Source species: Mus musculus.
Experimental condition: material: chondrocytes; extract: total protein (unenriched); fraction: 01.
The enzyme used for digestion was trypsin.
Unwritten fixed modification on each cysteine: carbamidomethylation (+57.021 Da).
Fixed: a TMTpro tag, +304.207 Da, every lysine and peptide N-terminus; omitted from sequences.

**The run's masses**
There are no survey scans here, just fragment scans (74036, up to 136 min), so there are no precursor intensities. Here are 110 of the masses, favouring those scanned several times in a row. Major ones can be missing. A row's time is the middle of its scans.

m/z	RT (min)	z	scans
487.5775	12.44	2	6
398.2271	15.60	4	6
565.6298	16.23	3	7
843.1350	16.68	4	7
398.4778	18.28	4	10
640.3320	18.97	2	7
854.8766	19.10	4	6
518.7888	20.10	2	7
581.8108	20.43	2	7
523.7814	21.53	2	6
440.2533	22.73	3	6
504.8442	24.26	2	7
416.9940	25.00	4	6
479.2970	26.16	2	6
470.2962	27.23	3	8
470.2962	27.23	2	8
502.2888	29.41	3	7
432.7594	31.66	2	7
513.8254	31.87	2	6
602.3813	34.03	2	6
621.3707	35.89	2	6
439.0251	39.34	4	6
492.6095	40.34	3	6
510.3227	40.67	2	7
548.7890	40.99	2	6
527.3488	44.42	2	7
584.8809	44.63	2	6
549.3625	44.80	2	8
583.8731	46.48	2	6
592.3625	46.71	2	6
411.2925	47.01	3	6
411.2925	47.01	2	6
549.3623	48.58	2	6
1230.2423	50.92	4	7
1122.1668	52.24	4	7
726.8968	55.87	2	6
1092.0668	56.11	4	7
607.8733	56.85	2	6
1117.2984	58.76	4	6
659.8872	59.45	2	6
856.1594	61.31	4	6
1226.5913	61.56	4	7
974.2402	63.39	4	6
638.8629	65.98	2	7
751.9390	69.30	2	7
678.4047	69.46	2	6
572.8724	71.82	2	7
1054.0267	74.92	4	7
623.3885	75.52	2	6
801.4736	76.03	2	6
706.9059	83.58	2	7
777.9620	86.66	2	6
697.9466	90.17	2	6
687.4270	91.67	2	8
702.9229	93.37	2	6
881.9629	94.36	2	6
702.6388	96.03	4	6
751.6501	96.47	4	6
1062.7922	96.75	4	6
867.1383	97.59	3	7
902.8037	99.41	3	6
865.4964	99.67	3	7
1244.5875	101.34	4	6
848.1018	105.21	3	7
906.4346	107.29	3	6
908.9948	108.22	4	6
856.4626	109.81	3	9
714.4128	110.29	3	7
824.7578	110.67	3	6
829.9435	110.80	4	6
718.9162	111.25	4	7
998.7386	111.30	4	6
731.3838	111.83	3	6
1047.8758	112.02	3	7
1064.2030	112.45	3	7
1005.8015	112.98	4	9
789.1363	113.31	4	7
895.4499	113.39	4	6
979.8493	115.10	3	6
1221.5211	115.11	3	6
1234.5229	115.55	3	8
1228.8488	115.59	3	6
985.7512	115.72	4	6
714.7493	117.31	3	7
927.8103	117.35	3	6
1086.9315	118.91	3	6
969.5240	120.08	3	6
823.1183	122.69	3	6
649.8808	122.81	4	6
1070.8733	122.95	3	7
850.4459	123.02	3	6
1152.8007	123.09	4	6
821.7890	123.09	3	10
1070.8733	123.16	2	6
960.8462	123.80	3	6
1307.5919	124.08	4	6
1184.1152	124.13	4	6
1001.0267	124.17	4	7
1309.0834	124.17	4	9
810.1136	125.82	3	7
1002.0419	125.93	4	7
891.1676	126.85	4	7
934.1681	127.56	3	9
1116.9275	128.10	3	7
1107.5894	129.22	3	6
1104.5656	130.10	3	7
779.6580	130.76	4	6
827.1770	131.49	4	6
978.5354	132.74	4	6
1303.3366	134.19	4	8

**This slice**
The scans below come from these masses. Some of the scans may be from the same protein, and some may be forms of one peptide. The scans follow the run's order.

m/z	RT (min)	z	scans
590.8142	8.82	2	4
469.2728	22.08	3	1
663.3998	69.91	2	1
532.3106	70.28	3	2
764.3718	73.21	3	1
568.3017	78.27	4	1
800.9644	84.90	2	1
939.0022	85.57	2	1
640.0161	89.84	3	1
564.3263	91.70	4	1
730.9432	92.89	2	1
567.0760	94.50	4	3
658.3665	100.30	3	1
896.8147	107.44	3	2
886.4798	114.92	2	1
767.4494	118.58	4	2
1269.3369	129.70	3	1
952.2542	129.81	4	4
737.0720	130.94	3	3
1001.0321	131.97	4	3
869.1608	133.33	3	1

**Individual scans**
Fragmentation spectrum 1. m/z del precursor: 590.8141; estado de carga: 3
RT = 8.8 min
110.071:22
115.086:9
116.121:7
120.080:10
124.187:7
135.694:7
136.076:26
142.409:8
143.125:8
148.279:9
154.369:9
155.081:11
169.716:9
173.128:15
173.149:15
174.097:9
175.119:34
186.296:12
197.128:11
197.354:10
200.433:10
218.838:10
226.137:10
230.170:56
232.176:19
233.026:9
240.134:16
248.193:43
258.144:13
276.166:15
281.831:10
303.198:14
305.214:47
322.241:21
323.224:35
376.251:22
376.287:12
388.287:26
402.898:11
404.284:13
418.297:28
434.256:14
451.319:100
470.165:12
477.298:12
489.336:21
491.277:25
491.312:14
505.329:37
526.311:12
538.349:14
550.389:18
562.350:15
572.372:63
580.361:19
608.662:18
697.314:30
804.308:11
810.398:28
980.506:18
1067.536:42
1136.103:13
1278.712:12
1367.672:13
Leading candidate: no reliable match

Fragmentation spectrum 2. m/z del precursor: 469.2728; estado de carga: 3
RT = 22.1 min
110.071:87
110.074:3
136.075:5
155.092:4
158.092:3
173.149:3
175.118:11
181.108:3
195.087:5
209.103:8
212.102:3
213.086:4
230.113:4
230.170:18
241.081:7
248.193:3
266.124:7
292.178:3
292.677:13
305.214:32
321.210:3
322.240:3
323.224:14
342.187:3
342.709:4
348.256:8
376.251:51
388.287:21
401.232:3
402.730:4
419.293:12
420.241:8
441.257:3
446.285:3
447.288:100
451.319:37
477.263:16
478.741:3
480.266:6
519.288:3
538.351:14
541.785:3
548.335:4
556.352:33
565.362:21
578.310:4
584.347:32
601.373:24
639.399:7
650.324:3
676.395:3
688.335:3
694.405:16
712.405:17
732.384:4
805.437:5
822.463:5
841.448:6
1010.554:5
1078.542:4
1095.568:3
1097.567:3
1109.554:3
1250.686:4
Leading candidate: AAHQENK (high)
Protein: DCC-interacting protein 13-beta (Appl2, Q8K3G9)
Assignments: 110.071 = immonium H | 181.108 = int. AH-CO | 209.103 = int. AH | 266.124 = int. HQ | 292.677 = b3²⁺ | 305.214 = cleaved tag | 348.256 = a1 | 376.251 = b1 | 402.730 = y4-H2O²⁺ | 419.293 = a2 | 447.288 = b2 | 451.319 = y1 | 480.266 = y5²⁺ | 548.335 = y2-NH3 | 556.352 = a3 | 565.362 = y2 | 584.347 = b3 | 676.395 = y3-H2O | 694.405 = y3 | 712.405 = b4 | 805.437 = y4-NH3 | 822.463 = y4 | 841.448 = b5

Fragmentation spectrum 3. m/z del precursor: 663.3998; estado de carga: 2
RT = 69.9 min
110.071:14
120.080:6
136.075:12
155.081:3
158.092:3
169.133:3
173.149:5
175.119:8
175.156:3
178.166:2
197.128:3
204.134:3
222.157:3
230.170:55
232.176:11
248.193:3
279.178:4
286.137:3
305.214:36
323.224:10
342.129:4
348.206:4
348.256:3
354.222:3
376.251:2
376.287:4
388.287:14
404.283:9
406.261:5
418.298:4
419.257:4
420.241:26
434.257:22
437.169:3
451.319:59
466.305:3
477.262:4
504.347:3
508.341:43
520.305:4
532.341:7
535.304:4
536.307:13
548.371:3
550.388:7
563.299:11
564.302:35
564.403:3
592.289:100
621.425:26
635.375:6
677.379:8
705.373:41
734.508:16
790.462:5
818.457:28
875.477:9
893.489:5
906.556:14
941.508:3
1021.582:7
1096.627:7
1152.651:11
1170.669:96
Leading candidate: DGDIGIK (medium); else DGDGIIK (very low)
Assignments, assuming the first: 286.137 = int. GDI | 305.214 = cleaved tag | 420.241 = b1 | 451.319 = y1 | 477.262 = b2 | 564.403 = y2 | 592.289 = b3 | 621.425 = y3 | 677.379 = a4 | 705.373 = b4 | 734.508 = y4 | 875.477 = b6 | 906.556 = y6

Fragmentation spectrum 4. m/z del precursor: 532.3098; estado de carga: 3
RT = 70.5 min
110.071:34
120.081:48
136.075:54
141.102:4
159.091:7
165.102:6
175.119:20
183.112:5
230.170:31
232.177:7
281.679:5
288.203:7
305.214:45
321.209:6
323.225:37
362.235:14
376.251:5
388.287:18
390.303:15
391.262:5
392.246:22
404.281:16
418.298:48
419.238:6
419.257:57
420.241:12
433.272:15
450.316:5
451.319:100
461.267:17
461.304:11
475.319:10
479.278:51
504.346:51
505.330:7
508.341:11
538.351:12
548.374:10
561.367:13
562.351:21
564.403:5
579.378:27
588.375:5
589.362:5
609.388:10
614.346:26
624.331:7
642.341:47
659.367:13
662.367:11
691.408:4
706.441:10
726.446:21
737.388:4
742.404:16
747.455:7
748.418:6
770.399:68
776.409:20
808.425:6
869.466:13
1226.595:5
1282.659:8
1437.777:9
Leading candidate: SSYQVFQK (fairly high)
Protein: Mediator of RNA polymerase II transcription subunit 27 (Med27, Q9DB40)
Assignments: 120.081 = immonium F | 136.075 = immonium Y | 281.679 = y2-NH3²⁺ | 305.214 = cleaved tag | 392.246 = b1 | 451.319 = y1 | 461.267 = b2-H2O | 479.278 = b2 | 561.367 = y2-H2O | 562.351 = y2-NH3 | 579.378 = y2 | 614.346 = a3 | 624.331 = b3-H2O | 642.341 = b3 | 726.446 = y3 | 742.404 = a4 | 770.399 = b4 | 869.466 = b5

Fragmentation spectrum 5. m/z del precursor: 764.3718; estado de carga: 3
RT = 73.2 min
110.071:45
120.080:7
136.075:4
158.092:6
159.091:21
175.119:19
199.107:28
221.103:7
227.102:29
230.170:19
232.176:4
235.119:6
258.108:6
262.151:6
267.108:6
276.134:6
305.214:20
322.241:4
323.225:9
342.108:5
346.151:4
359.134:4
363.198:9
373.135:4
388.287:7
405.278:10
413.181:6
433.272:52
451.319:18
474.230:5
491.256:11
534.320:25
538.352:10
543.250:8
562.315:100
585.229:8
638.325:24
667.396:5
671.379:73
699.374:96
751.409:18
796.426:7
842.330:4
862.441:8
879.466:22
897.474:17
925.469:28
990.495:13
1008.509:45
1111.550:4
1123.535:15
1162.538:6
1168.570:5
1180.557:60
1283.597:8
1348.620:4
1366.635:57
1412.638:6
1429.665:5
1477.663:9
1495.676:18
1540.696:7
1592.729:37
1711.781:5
Leading candidate: QEHPEWGDEQLFQTSR (high)
Protein: Prostaglandin G/H synthase 2 (Ptgs2, Q05769)
Assignments: 110.071 = immonium H | 120.080 = immonium F | 158.092 = y1-NH3 | 159.091 = immonium W | 175.119 = y1 | 199.107 = int. PE-CO | 227.102 = int. PE | 235.119 = int. HP | 258.108 = int. EQ | 262.151 = y2 | 267.108 = int. EH | 276.134 = int. FQ | 305.214 = cleaved tag | 359.134 = int. WGD | 363.198 = y3 | 373.135 = int. DEQ | 405.278 = a1 | 413.181 = int. PEW | 433.272 = b1 | 474.230 = y4-NH3 | 491.256 = y4 | 534.320 = a2 | 562.315 = b2 | 585.229 = int. PEWGD | 638.325 = y5 | 671.379 = a3 | 699.374 = b3 | 751.409 = y6 | 796.426 = b4 | 862.441 = y7-NH3 | 879.466 = y7 | 897.474 = a5 | 925.469 = b5 | 990.495 = y8-H2O | 1008.509 = y8 | 1111.550 = b6 | 1123.535 = y9 | 1162.538 = y10-H2O | 1168.570 = b7 | 1180.557 = y10 | 1283.597 = b8 | 1348.620 = y11-H2O | 1366.635 = y11 | 1412.638 = b9 | 1477.663 = y12-H2O | 1495.676 = y12 | 1540.696 = b10 | 1592.729 = y13 | 1711.781 = y14-H2O

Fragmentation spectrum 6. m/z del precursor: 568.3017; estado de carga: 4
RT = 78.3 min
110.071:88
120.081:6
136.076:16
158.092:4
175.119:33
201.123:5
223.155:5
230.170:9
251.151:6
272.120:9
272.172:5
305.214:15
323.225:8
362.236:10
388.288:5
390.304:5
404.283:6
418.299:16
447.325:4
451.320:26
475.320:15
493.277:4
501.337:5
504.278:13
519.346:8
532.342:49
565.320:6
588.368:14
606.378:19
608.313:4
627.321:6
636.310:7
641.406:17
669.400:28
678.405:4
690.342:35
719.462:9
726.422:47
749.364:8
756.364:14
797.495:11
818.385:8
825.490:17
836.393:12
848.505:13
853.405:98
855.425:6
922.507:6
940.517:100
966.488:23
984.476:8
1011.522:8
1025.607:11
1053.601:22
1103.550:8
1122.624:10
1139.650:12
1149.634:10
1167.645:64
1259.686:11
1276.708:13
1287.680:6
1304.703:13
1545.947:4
Leading candidate: GLGHGVDLNHIYGETLDR (high)
Protein: Prostaglandin G/H synthase 2 (Ptgs2, Q05769)
Assignments: 110.071 = immonium H | 136.076 = immonium Y | 158.092 = y1-NH3 | 175.119 = y1 | 223.155 = int. HI-CO | 251.151 = int. HI | 305.214 = cleaved tag | 362.236 = b1 | 447.325 = a2 | 475.320 = b2 | 504.278 = y4 | 532.342 = b3 | 641.406 = a4 | 669.400 = b4 | 690.342 = y6 | 726.422 = b5 | 797.495 = a6 | 825.490 = b6 | 853.405 = y7 | 922.507 = b7-H2O | 940.517 = b7 | 966.488 = y8 | 1025.607 = a8 | 1053.601 = b8 | 1103.550 = y9 | 1139.650 = a9 | 1149.634 = b9-H2O | 1167.645 = b9 | 1276.708 = a10 | 1287.680 = b10-NH3 | 1304.703 = b10

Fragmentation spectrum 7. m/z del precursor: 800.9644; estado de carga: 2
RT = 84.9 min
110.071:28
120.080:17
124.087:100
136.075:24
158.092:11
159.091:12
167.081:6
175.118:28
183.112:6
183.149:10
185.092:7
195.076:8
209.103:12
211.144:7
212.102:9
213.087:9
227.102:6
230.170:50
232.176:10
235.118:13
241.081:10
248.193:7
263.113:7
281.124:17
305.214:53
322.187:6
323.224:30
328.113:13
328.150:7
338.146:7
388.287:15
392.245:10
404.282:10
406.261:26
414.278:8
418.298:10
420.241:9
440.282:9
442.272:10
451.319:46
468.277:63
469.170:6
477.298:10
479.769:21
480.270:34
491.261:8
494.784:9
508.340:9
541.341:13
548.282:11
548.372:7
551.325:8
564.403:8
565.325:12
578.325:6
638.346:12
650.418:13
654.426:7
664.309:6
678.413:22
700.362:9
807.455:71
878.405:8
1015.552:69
Leading candidate: no reliable match

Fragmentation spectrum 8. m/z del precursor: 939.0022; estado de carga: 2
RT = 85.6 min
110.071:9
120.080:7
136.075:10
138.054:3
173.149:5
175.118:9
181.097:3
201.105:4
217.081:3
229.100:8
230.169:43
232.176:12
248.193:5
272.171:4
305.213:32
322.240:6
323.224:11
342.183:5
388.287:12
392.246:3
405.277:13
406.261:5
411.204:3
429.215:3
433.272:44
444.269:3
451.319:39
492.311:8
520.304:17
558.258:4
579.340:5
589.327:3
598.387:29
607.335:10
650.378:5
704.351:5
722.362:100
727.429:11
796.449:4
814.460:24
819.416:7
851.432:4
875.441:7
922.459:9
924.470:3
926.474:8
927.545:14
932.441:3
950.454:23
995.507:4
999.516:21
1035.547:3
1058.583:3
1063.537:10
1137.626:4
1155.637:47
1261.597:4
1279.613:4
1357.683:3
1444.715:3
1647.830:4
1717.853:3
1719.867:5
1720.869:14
Leading candidate: QSSDPMLSEFK (high)
Protein: Rho guanine nucleotide exchange factor 1 (Arhgef1, Q61210)
Assignments: 120.080 = immonium F | 201.105 = int. PM-CO | 217.081 = int. SE | 229.100 = int. PM | 305.213 = cleaved tag | 342.183 = int. PML | 405.277 = a1 | 429.215 = int. PMLS | 433.272 = b1 | 451.319 = y1 | 492.311 = a2 | 520.304 = b2 | 558.258 = int. PMLSE | 579.340 = a3 | 589.327 = b3-H2O | 598.387 = y2 | 607.335 = b3 | 704.351 = b4-H2O | 722.362 = b4 | 727.429 = y3 | 796.449 = y4-H2O | 814.460 = y4 | 819.416 = b5 | 922.459 = a6 | 927.545 = y5 | 932.441 = b6-H2O | 950.454 = b6 | 1035.547 = a7 | 1058.583 = y6 | 1063.537 = b7 | 1137.626 = y7-H2O | 1155.637 = y7 | 1261.597 = b9-H2O | 1279.613 = b9 | 1444.715 = y10

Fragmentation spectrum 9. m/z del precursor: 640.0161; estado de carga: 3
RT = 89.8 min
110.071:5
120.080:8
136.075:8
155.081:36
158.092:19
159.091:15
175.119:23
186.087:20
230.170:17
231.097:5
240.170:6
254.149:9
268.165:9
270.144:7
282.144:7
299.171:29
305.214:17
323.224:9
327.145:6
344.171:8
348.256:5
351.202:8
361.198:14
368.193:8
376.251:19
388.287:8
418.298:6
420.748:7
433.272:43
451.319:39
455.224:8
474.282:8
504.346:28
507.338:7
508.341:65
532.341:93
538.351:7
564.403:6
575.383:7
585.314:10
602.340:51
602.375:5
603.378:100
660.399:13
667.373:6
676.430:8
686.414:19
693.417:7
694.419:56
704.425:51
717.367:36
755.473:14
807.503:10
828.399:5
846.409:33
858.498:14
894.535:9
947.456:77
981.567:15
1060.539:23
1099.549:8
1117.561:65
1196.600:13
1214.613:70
Leading candidate: AGVATPGLTEDQLWR (high)
Protein: Sideroflexin-3 (Sfxn3, Q91V61)
Assignments: 155.081 = int. PG | 158.092 = y1-NH3 | 159.091 = immonium W | 175.119 = y1 | 231.097 = int. TE | 268.165 = int. PGL | 270.144 = int. ATP | 305.214 = cleaved tag | 344.171 = y2-NH3 | 348.256 = a1 | 361.198 = y2 | 376.251 = b1 | 433.272 = b2 | 474.282 = y3 | 504.346 = a3 | 532.341 = b3 | 575.383 = a4 | 585.314 = y4-NH3 | 602.340 = y4 | 603.378 = b4 | 676.430 = a5 | 686.414 = b5-H2O | 704.425 = b5 | 717.367 = y5 | 828.399 = y6-H2O | 846.409 = y6 | 858.498 = b7 | 947.456 = y7 | 1060.539 = y8 | 1099.549 = y9-H2O | 1117.561 = y9 | 1196.600 = y10-H2O | 1214.613 = y10

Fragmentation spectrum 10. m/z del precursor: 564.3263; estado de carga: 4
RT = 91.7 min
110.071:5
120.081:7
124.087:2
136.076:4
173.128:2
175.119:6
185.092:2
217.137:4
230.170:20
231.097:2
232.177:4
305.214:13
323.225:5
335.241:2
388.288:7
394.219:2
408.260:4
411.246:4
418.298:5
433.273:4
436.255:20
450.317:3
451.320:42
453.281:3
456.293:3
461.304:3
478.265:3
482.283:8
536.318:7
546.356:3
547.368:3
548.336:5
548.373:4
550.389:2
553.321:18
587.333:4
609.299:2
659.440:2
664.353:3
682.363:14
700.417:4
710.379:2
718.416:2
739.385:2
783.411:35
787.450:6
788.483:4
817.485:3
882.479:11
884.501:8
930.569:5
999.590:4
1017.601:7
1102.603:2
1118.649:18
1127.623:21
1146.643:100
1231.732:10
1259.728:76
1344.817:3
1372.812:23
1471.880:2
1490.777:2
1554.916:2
Leading candidate: RQEVISELLVTEAAHVR (high)
Protein: Rho guanine nucleotide exchange factor 1 (Arhgef1, Q61210)
Assignments: 110.071 = immonium H | 175.119 = y1 | 231.097 = int. TE | 305.214 = cleaved tag | 394.219 = y3-NH3 | 411.246 = y3 | 482.283 = y4 | 553.321 = y5 | 664.353 = y6-H2O | 682.363 = y6 | 718.416 = b3 | 783.411 = y7 | 817.485 = b4 | 882.479 = y8 | 930.569 = b5 | 999.590 = b6-H2O | 1017.601 = b6 | 1118.649 = a7 | 1146.643 = b7 | 1231.732 = a8 | 1259.728 = b8 | 1344.817 = a9 | 1372.812 = b9 | 1471.880 = b10 | 1554.916 = b11-H2O

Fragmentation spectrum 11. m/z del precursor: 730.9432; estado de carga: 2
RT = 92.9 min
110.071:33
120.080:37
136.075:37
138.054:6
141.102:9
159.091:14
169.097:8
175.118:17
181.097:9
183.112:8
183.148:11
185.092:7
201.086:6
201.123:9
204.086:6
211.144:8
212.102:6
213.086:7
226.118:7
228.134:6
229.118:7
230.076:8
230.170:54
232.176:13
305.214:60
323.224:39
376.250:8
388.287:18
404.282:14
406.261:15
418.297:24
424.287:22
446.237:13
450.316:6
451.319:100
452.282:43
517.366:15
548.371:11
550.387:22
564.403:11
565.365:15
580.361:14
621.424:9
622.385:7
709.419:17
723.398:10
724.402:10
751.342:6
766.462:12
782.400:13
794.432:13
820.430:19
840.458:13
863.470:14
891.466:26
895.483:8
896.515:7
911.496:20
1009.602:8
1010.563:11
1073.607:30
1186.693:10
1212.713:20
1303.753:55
Leading candidate: FLGSMAVK (high)
Protein: DCC-interacting protein 13-beta (Appl2, Q8K3G9)
Assignments: 120.080 = immonium F | 305.214 = cleaved tag | 424.287 = a1 | 451.319 = y1 | 452.282 = b1 | 550.387 = y2 | 565.365 = b2 | 621.424 = y3 | 622.385 = b3 | 709.419 = b4 | 840.458 = b5 | 896.515 = y6 | 911.496 = b6 | 1009.602 = y7 | 1010.563 = b7

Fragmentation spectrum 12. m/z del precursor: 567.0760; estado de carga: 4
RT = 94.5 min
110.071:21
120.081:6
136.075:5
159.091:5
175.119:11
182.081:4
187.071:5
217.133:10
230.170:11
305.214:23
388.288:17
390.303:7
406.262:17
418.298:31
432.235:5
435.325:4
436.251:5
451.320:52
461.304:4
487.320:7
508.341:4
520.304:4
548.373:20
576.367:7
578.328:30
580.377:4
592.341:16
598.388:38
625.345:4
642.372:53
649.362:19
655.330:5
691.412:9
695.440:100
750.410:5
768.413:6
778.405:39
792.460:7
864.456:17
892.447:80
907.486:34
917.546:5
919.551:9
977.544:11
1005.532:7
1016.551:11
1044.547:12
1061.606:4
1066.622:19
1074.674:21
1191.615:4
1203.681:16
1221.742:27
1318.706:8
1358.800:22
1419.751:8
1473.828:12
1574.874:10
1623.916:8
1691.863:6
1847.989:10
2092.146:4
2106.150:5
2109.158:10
Leading candidate: ICLTDHFKPLWAR (high)
Protein: Ubiquitin-fold modifier-conjugating enzyme 1 (Ufc1, Q9CR09)
Assignments: 110.071 = immonium H | 120.081 = immonium F | 159.091 = immonium W | 175.119 = y1 | 305.214 = cleaved tag | 390.303 = a1 | 418.298 = b1 | 432.235 = y3 | 578.328 = b2 | 625.345 = y5-NH3 | 642.372 = y5 | 691.412 = b3 | 792.460 = b4 | 907.486 = b5 | 1016.551 = a6 | 1044.547 = b6 | 1074.674 = y6 | 1191.615 = b7 | 1221.742 = y7 | 1358.800 = y8 | 1473.828 = y9 | 1574.874 = y10 | 1623.916 = b8 | 1847.989 = y12

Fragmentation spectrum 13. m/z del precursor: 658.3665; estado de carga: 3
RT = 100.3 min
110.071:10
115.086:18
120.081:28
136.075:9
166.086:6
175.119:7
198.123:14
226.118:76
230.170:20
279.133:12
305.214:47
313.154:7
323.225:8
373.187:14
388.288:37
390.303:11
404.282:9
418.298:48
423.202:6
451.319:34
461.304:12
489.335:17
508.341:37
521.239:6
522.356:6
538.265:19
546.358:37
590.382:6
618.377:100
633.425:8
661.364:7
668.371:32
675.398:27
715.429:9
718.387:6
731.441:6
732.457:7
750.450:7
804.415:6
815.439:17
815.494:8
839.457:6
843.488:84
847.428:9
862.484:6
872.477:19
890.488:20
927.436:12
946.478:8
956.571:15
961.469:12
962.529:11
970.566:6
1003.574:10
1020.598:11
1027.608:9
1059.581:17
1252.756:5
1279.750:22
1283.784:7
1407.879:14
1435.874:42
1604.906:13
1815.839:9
Leading candidate: LAEPQIAMFCGK (high)
Protein: Amyloid-beta precursor protein (App, P12023)
Assignments: 120.081 = immonium F | 305.214 = cleaved tag | 390.303 = a1 | 418.298 = b1 | 451.319 = y1 | 489.335 = b2 | 508.341 = y2 | 590.382 = a3 | 618.377 = b3 | 668.371 = y3 | 715.429 = b4 | 815.439 = y4 | 815.494 = a5 | 843.488 = b5 | 946.478 = y5 | 956.571 = b6 | 1027.608 = b7

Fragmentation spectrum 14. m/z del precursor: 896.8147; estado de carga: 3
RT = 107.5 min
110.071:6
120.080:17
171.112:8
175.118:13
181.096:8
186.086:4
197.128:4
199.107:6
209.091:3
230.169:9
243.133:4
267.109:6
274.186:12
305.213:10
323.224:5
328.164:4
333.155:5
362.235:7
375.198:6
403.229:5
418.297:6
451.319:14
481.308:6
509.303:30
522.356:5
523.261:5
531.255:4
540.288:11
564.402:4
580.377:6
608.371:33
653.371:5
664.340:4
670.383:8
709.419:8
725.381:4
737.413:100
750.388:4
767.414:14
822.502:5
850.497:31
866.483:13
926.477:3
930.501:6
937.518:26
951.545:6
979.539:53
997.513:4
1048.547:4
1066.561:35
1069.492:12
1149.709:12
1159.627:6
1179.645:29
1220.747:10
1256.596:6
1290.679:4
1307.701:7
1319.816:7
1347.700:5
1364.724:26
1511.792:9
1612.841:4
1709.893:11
Leading candidate: GFVEIEPTFGQLEAVNLHEVR (high)
Protein: Platelet-derived growth factor receptor alpha (Pdgfra, P26618)
Assignments: 110.071 = immonium H | 120.080 = immonium F | 171.112 = int. AV | 175.118 = y1 | 181.096 = int. PT-H2O | 186.086 = int. GQ | 199.107 = int. PT | 243.133 = int. EI | 267.109 = int. HE | 274.186 = y2 | 305.213 = cleaved tag | 333.155 = int. FGQ | 362.235 = b1 | 403.229 = y3 | 481.308 = a2 | 509.303 = b2 | 523.261 = y4-NH3 | 531.255 = int. PTFGQ | 540.288 = y4 | 580.377 = a3 | 608.371 = b3 | 653.371 = y5 | 709.419 = a4 | 737.413 = b4 | 750.388 = y6-NH3 | 767.414 = y6 | 822.502 = a5 | 850.497 = b5 | 866.483 = y7 | 937.518 = y8 | 951.545 = a6 | 979.539 = b6 | 1048.547 = y9-H2O | 1066.561 = y9 | 1159.627 = b8-H2O | 1179.645 = y10 | 1290.679 = y11-NH3 | 1307.701 = y11 | 1347.700 = y12-NH3 | 1364.724 = y12 | 1511.792 = y13 | 1612.841 = y14 | 1709.893 = y15

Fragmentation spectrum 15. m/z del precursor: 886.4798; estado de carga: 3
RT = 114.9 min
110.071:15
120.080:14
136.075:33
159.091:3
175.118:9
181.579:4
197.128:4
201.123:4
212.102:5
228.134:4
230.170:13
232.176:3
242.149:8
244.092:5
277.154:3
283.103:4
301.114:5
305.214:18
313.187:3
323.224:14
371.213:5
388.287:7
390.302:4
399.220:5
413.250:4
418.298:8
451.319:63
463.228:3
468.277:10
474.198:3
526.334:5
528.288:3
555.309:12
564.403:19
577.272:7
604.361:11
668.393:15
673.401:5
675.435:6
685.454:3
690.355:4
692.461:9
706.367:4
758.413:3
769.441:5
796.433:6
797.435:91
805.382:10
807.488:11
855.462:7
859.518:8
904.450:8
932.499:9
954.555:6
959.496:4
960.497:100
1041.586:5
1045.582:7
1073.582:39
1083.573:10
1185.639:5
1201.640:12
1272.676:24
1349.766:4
Leading candidate: YSLEYIQALSGSSFDQIK (high)
Protein: Uroporphyrinogen-III synthase (Uros, P51163)
Assignments: 120.080 = immonium F | 136.075 = immonium Y | 201.123 = int. SL | 242.149 = int. IQ | 244.092 = int. DQ | 277.154 = int. YI | 305.214 = cleaved tag | 313.187 = int. IQA | 451.319 = y1 | 468.277 = b1 | 555.309 = b2 | 564.403 = y2 | 668.393 = b3 | 675.435 = y3-NH3 | 692.461 = y3 | 769.441 = a4 | 797.435 = b4 | 807.488 = y4 | 932.499 = a5 | 954.555 = y5 | 960.497 = b5 | 1041.586 = y6 | 1045.582 = a6 | 1073.582 = b6 | 1185.639 = y8 | 1201.640 = b7 | 1272.676 = b8

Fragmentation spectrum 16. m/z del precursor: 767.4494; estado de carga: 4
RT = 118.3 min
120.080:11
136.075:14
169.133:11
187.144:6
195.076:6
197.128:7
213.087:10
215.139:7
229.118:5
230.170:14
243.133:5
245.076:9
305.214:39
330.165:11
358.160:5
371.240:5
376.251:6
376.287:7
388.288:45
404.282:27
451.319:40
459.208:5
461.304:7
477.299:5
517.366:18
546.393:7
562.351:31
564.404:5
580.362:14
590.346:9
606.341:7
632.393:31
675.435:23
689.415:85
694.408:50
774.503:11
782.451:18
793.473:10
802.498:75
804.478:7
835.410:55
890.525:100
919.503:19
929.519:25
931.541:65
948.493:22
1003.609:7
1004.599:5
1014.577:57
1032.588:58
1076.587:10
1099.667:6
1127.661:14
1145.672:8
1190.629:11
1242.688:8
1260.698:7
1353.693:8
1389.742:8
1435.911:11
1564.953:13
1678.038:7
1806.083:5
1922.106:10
Leading candidate: VIDGLETLDELEKLPVNEK (high)
Protein: Peptidyl-prolyl cis-trans isomerase-like 3 (Ppil3, Q9D6L8)
Assignments: 169.133 = int. PV-CO | 187.144 = int. TL-CO | 197.128 = int. PV | 215.139 = int. TL | 229.118 = int. ID | 243.133 = int. LE | 245.076 = int. DE | 305.214 = cleaved tag | 330.165 = int. TLD | 358.160 = int. LDE | 376.287 = a1 | 404.282 = b1 | 451.319 = y1 | 459.208 = int. ETLD | 517.366 = b2 | 546.393 = int. KL | 562.351 = y2-H2O | 580.362 = y2 | 632.393 = b3 | 675.435 = int. LEK | 689.415 = b4 | 694.408 = y3 | 774.503 = a5 | 793.473 = y4 | 802.498 = b5 | 804.478 = int. ELEK | 890.525 = y5 | 931.541 = b6 | 1003.609 = y6 | 1004.599 = a7 | 1014.577 = b7-H2O | 1032.588 = b7 | 1127.661 = b8-H2O | 1145.672 = b8 | 1242.688 = b9-H2O | 1260.698 = b9 | 1389.742 = b10 | 1435.911 = y7 | 1564.953 = y8 | 1678.038 = y9 | 1922.106 = y11
Likely interfering peptide: ATENDIYNFFSPLNPVR, 3+, precursor 767.73. Ions: 371.240 = y3 | 477.299 = b2 | 606.341 = b3 | 782.451 = y7 | 835.410 = b5 | 929.519 = y8 | 948.493 = b6 | 1076.587 = y9 | 1190.629 = y10 | 1353.693 = y11

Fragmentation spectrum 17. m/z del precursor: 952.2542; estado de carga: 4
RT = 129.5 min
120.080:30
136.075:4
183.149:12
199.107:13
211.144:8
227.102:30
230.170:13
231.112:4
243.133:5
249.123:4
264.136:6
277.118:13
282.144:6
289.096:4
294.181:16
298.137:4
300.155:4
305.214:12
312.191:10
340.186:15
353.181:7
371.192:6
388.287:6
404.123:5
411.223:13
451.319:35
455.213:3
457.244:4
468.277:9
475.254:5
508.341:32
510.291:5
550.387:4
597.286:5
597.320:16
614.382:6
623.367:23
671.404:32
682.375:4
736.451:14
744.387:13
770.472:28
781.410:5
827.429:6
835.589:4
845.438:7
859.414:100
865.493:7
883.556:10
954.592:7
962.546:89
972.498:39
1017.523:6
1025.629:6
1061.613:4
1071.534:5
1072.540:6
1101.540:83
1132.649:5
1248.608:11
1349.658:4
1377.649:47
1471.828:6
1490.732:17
Leading candidate: YEFDIEFEIPITYPTTAPEIAVPELDGK (high)
Protein: Ubiquitin-fold modifier-conjugating enzyme 1 (Ufc1, Q9CR09)
Assignments: 120.080 = immonium F | 136.075 = immonium Y | 183.149 = int. IP-CO | 199.107 = int. PT | 211.144 = int. IP | 227.102 = int. PE | 243.133 = int. IE | 249.123 = int. EF-CO | 277.118 = int. EF | 282.144 = int. PTT-H2O | 298.137 = int. APE | 300.155 = int. PTT | 305.214 = cleaved tag | 312.191 = y3²⁺ | 340.186 = int. EIP | 371.192 = int. PTTA | 411.223 = int. APEI | 451.319 = y1 | 455.213 = int. PELD | 468.277 = b1 | 475.254 = int. PITY | 508.341 = y2 | 510.291 = int. PEIAV | 597.286 = int. PTTAPE | 597.320 = b2 | 623.367 = y3 | 736.451 = y4 | 744.387 = b3 | 859.414 = b4 | 865.493 = y5 | 962.546 = y6 | 972.498 = b5 | 1061.613 = y7 | 1101.540 = b6 | 1132.649 = y8 | 1248.608 = b7 | 1349.658 = a8 | 1377.649 = b8 | 1471.828 = y11 | 1490.732 = b9

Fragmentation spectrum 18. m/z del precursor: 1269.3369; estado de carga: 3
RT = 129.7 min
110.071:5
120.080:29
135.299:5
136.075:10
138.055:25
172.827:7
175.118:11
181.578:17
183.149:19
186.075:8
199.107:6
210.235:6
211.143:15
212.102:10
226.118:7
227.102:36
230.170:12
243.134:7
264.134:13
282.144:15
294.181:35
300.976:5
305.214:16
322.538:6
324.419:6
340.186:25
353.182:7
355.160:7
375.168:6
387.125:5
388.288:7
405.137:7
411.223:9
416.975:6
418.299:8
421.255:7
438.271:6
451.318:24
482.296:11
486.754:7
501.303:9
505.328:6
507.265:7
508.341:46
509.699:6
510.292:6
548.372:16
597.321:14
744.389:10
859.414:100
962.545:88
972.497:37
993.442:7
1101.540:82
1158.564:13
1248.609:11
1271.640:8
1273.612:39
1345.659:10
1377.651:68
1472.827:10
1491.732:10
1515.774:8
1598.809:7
The same neutral mass as scan 17, at another charge and at about the same time. Recurring here: scan 17's b4, b5, b6, b7, b8, y1, y2 and y6.
Leading candidate: YEFDIEFEIPITYPTTAPEIAVPELDGK (fairly high)
Protein: Ubiquitin-fold modifier-conjugating enzyme 1 (Ufc1, Q9CR09)
Assignments: 120.080 = immonium F | 136.075 = immonium Y | 183.149 = int. IP-CO | 199.107 = int. PT | 211.143 = int. IP | 227.102 = int. PE | 243.134 = int. IE | 305.214 = cleaved tag | 340.186 = int. EIP | 411.223 = int. APEI | 451.318 = y1 | 508.341 = y2 | 510.292 = int. PEIAV | 597.321 = b2 | 744.389 = b3 | 859.414 = b4 | 962.545 = y6 | 972.497 = b5 | 1101.540 = b6 | 1248.609 = b7 | 1377.651 = b8

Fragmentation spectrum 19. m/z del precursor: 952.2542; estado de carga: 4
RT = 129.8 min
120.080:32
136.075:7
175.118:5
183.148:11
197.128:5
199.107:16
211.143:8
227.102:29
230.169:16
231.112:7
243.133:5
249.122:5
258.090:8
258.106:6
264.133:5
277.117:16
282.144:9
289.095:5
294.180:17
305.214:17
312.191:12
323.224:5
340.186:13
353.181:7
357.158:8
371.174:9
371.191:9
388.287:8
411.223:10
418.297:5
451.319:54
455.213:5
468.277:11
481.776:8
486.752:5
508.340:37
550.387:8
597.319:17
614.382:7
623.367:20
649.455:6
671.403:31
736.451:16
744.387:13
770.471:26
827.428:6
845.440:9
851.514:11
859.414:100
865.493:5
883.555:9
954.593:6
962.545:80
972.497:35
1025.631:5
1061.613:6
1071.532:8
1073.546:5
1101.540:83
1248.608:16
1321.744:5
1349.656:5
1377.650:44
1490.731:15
The same precursor as scan 17 and at about the same time. Recurring here: that scan's y1, y2, y3, y3²⁺, y4, y5, y6 and y7.
Leading candidate: YEFDIEFEIPITYPTTAPEIAVPELDGK (high)
Protein: Ubiquitin-fold modifier-conjugating enzyme 1 (Ufc1, Q9CR09)
Assignments: 120.080 = immonium F | 136.075 = immonium Y | 183.148 = int. IP-CO | 197.128 = int. VP | 199.107 = int. PT | 211.143 = int. IP | 227.102 = int. PE | 243.133 = int. IE | 249.122 = int. EF-CO | 277.117 = int. EF | 305.214 = cleaved tag | 312.191 = y3²⁺ | 340.186 = int. EIP | 371.191 = int. PTTA | 411.223 = int. APEI | 451.319 = y1 | 455.213 = int. PELD | 468.277 = b1 | 481.776 = y6²⁺ | 508.340 = y2 | 597.319 = b2 | 623.367 = y3 | 736.451 = y4 | 744.387 = b3 | 859.414 = b4 | 865.493 = y5 | 962.545 = y6 | 972.497 = b5 | 1061.613 = y7 | 1073.546 = a6 | 1101.540 = b6 | 1248.608 = b7 | 1349.656 = a8 | 1377.650 = b8 | 1490.731 = b9

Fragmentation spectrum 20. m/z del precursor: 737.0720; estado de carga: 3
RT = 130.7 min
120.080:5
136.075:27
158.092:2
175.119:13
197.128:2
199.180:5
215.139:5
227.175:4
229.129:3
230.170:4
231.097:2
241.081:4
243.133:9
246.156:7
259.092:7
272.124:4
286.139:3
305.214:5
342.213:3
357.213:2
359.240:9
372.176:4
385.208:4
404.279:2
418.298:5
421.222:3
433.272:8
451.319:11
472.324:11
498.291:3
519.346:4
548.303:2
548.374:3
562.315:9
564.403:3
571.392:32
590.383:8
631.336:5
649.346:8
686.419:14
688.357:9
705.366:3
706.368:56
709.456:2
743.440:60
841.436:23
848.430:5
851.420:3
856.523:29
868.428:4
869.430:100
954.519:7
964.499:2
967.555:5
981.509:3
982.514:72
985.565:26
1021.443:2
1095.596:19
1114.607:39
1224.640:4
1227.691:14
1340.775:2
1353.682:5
Leading candidate: QESGYLIEEIGDVLLAR (high)
Protein: Rho guanine nucleotide exchange factor 1 (Arhgef1, Q61210)
Assignments: 136.075 = immonium Y | 158.092 = y1-NH3 | 175.119 = y1 | 199.180 = int. LI-CO | 215.139 = int. IE-CO | 227.175 = int. LI | 229.129 = y2-NH3 | 231.097 = int. EE-CO | 241.081 = int. EE-H2O | 243.133 = int. IE | 246.156 = y2 | 259.092 = int. EE | 272.124 = int. GDV | 286.139 = int. IGD | 305.214 = cleaved tag | 342.213 = y3-NH3 | 359.240 = y3 | 372.176 = int. IEE | 385.208 = int. IGDV | 433.272 = b1 | 472.324 = y4 | 562.315 = b2 | 571.392 = y5 | 631.336 = b3-H2O | 649.346 = b3 | 686.419 = y6 | 688.357 = b4-H2O | 706.368 = b4 | 743.440 = y7 | 841.436 = a5 | 851.420 = b5-H2O | 856.523 = y8 | 869.430 = b5 | 954.519 = a6 | 964.499 = b6-H2O | 967.555 = y9-H2O | 982.514 = b6 | 985.565 = y9 | 1095.596 = b7 | 1114.607 = y10 | 1224.640 = b8 | 1227.691 = y11 | 1340.775 = y12 | 1353.682 = b9

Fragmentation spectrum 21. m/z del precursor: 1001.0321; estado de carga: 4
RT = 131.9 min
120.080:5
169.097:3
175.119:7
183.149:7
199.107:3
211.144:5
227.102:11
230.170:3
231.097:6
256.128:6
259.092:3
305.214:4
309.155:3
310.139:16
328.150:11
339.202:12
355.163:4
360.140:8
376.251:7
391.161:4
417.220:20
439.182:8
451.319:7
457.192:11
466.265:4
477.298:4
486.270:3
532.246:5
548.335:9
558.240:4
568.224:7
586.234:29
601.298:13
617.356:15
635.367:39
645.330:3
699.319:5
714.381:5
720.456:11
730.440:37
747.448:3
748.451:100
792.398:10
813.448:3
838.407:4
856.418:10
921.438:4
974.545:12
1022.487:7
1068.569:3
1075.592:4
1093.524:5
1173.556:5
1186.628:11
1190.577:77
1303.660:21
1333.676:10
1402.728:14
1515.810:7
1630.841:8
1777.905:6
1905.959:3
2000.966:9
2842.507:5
Leading candidate: ATASIPETEELIAPGTPIQFDIVLPATEFLDQNR (high)
Protein: DCC-interacting protein 13-beta (Appl2, Q8K3G9)
Assignments: 120.080 = immonium F | 169.097 = int. AP | 175.119 = y1 | 183.149 = int. IP-CO | 199.107 = int. TP | 211.144 = int. IP | 227.102 = int. PE | 231.097 = int. ET | 256.128 = int. PGT | 259.092 = int. EE | 305.214 = cleaved tag | 310.139 = int. PET-H2O | 328.150 = int. PET | 339.202 = int. PIQ | 360.140 = int. ETE | 376.251 = b1 | 391.161 = int. QFD | 417.220 = y3 | 457.192 = int. PETE | 466.265 = int. PGTPI | 477.298 = b2 | 486.270 = int. PIQF | 532.246 = y4 | 548.335 = b3 | 586.234 = int. PETEE | 601.298 = int. PIQFD | 617.356 = b4-H2O | 635.367 = b4 | 645.330 = y5 | 699.319 = int. PETEEL | 714.381 = int. PIQFDI | 720.456 = a5 | 730.440 = b5-H2O | 748.451 = b5 | 792.398 = y6 | 921.438 = y7 | 974.545 = b7 | 1022.487 = y8 | 1075.592 = b8 | 1093.524 = y9 | 1173.556 = y10-NH3 | 1186.628 = b9-H2O | 1190.577 = y10 | 1303.660 = y11 | 1333.676 = b10 | 1402.728 = y12 | 1515.810 = y13 | 1630.841 = y14 | 1777.905 = y15 | 1905.959 = y16

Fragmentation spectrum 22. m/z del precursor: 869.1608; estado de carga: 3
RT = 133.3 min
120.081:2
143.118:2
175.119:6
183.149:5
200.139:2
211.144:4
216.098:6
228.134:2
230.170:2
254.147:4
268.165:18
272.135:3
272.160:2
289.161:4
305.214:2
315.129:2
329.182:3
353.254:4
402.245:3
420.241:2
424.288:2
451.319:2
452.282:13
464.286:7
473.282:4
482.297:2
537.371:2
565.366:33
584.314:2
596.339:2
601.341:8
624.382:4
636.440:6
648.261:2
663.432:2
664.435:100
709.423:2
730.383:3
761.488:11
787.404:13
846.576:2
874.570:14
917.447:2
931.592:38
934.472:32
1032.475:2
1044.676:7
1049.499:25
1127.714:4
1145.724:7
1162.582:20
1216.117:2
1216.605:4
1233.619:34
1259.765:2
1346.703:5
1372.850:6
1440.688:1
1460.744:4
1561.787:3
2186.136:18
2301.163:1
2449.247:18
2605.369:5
Leading candidate: FLVPLGITNIAIDFGEQALNR (high)
Protein: Mineralization regulator ANKH (Ankh, Q9JHZ2)
Assignments: 120.081 = immonium F | 175.119 = y1 | 183.149 = int. PL-CO | 200.139 = int. NI-CO | 211.144 = int. PL | 216.098 = int. TN | 228.134 = int. NI | 254.147 = int. GIT-H2O | 268.165 = int. PLG | 272.135 = y2-NH3 | 272.160 = int. GIT | 289.161 = y2 | 305.214 = cleaved tag | 315.129 = int. GEQ | 329.182 = int. ITN | 402.245 = y3 | 424.288 = a1 | 452.282 = b1 | 473.282 = y4 | 482.297 = int. PLGIT | 537.371 = a2 | 565.366 = b2 | 584.314 = y5-NH3 | 596.339 = int. PLGITN | 601.341 = y5 | 636.440 = a3 | 664.435 = b3 | 730.383 = y6 | 761.488 = b4 | 787.404 = y7 | 846.576 = a5 | 874.570 = b5 | 917.447 = y8-NH3 | 931.592 = b6 | 934.472 = y8 | 1032.475 = y9-NH3 | 1044.676 = b7 | 1049.499 = y9 | 1127.714 = b8-H2O | 1145.724 = b8 | 1162.582 = y10 | 1233.619 = y11 | 1259.765 = b9 | 1346.703 = y12 | 1372.850 = b10 | 1460.744 = y13 | 1561.787 = y14

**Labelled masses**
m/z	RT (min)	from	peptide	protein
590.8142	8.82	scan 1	unknown	-
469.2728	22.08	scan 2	AAHQENK	Appl2
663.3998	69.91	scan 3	DGDIGIK (uncertain)	-
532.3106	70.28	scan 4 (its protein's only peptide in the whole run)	SSYQVFQK	Med27 (rests on one peptide)
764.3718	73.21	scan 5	QEHPEWGDEQLFQTSR	Ptgs2
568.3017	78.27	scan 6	GLGHGVDLNHIYGETLDR	Ptgs2
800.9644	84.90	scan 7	unknown	-
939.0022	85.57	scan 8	QSSDPMLSEFK	Arhgef1
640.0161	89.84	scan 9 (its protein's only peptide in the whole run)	AGVATPGLTEDQLWR	Sfxn3 (rests on one peptide)
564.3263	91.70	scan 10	RQEVISELLVTEAAHVR	Arhgef1
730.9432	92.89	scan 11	FLGSMAVK	Appl2
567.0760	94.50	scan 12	ICLTDHFKPLWAR	Ufc1
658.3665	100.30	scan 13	LAEPQIAMFCGK	App
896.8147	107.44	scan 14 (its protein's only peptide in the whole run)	GFVEIEPTFGQLEAVNLHEVR	Pdgfra (rests on one peptide)
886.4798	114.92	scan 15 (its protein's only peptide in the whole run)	YSLEYIQALSGSSFDQIK	Uros (rests on one peptide)
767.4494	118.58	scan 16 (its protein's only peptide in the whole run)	VIDGLETLDELEKLPVNEK	Ppil3 (rests on one peptide)
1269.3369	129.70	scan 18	YEFDIEFEIPITYPTTAPEIAVPELDGK	Ufc1
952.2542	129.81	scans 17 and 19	YEFDIEFEIPITYPTTAPEIAVPELDGK	Ufc1
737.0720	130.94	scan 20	QESGYLIEEIGDVLLAR	Arhgef1
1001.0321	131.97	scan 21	ATASIPETEELIAPGTPIQFDIVLPATEFLDQNR	Appl2
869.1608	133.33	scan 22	FLVPLGITNIAIDFGEQALNR	Ankh

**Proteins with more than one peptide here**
- Scans 2, 11 and 21: 3 peptides of DCC-interacting protein 13-beta (Appl2, Q8K3G9). These scans cover residues 431-464, 496-503 and 565-571 of its 662 residues.
- Scans 5 and 6: 2 peptides of Prostaglandin G/H synthase 2 (Ptgs2, Q05769). These scans cover residues 209-226 and 304-319 of its 604 residues.
- Scans 8, 10 and 20: 3 peptides of Rho guanine nucleotide exchange factor 1 (Arhgef1, Q61210). These scans cover residues 416-432, 482-498 and 628-638 of its 920 residues.
- Scans 12, 17, 18 and 19: 2 peptides of Ubiquitin-fold modifier-conjugating enzyme 1 (Ufc1, Q9CR09). These scans cover residues 78-105 and 115-127 of its 167 residues.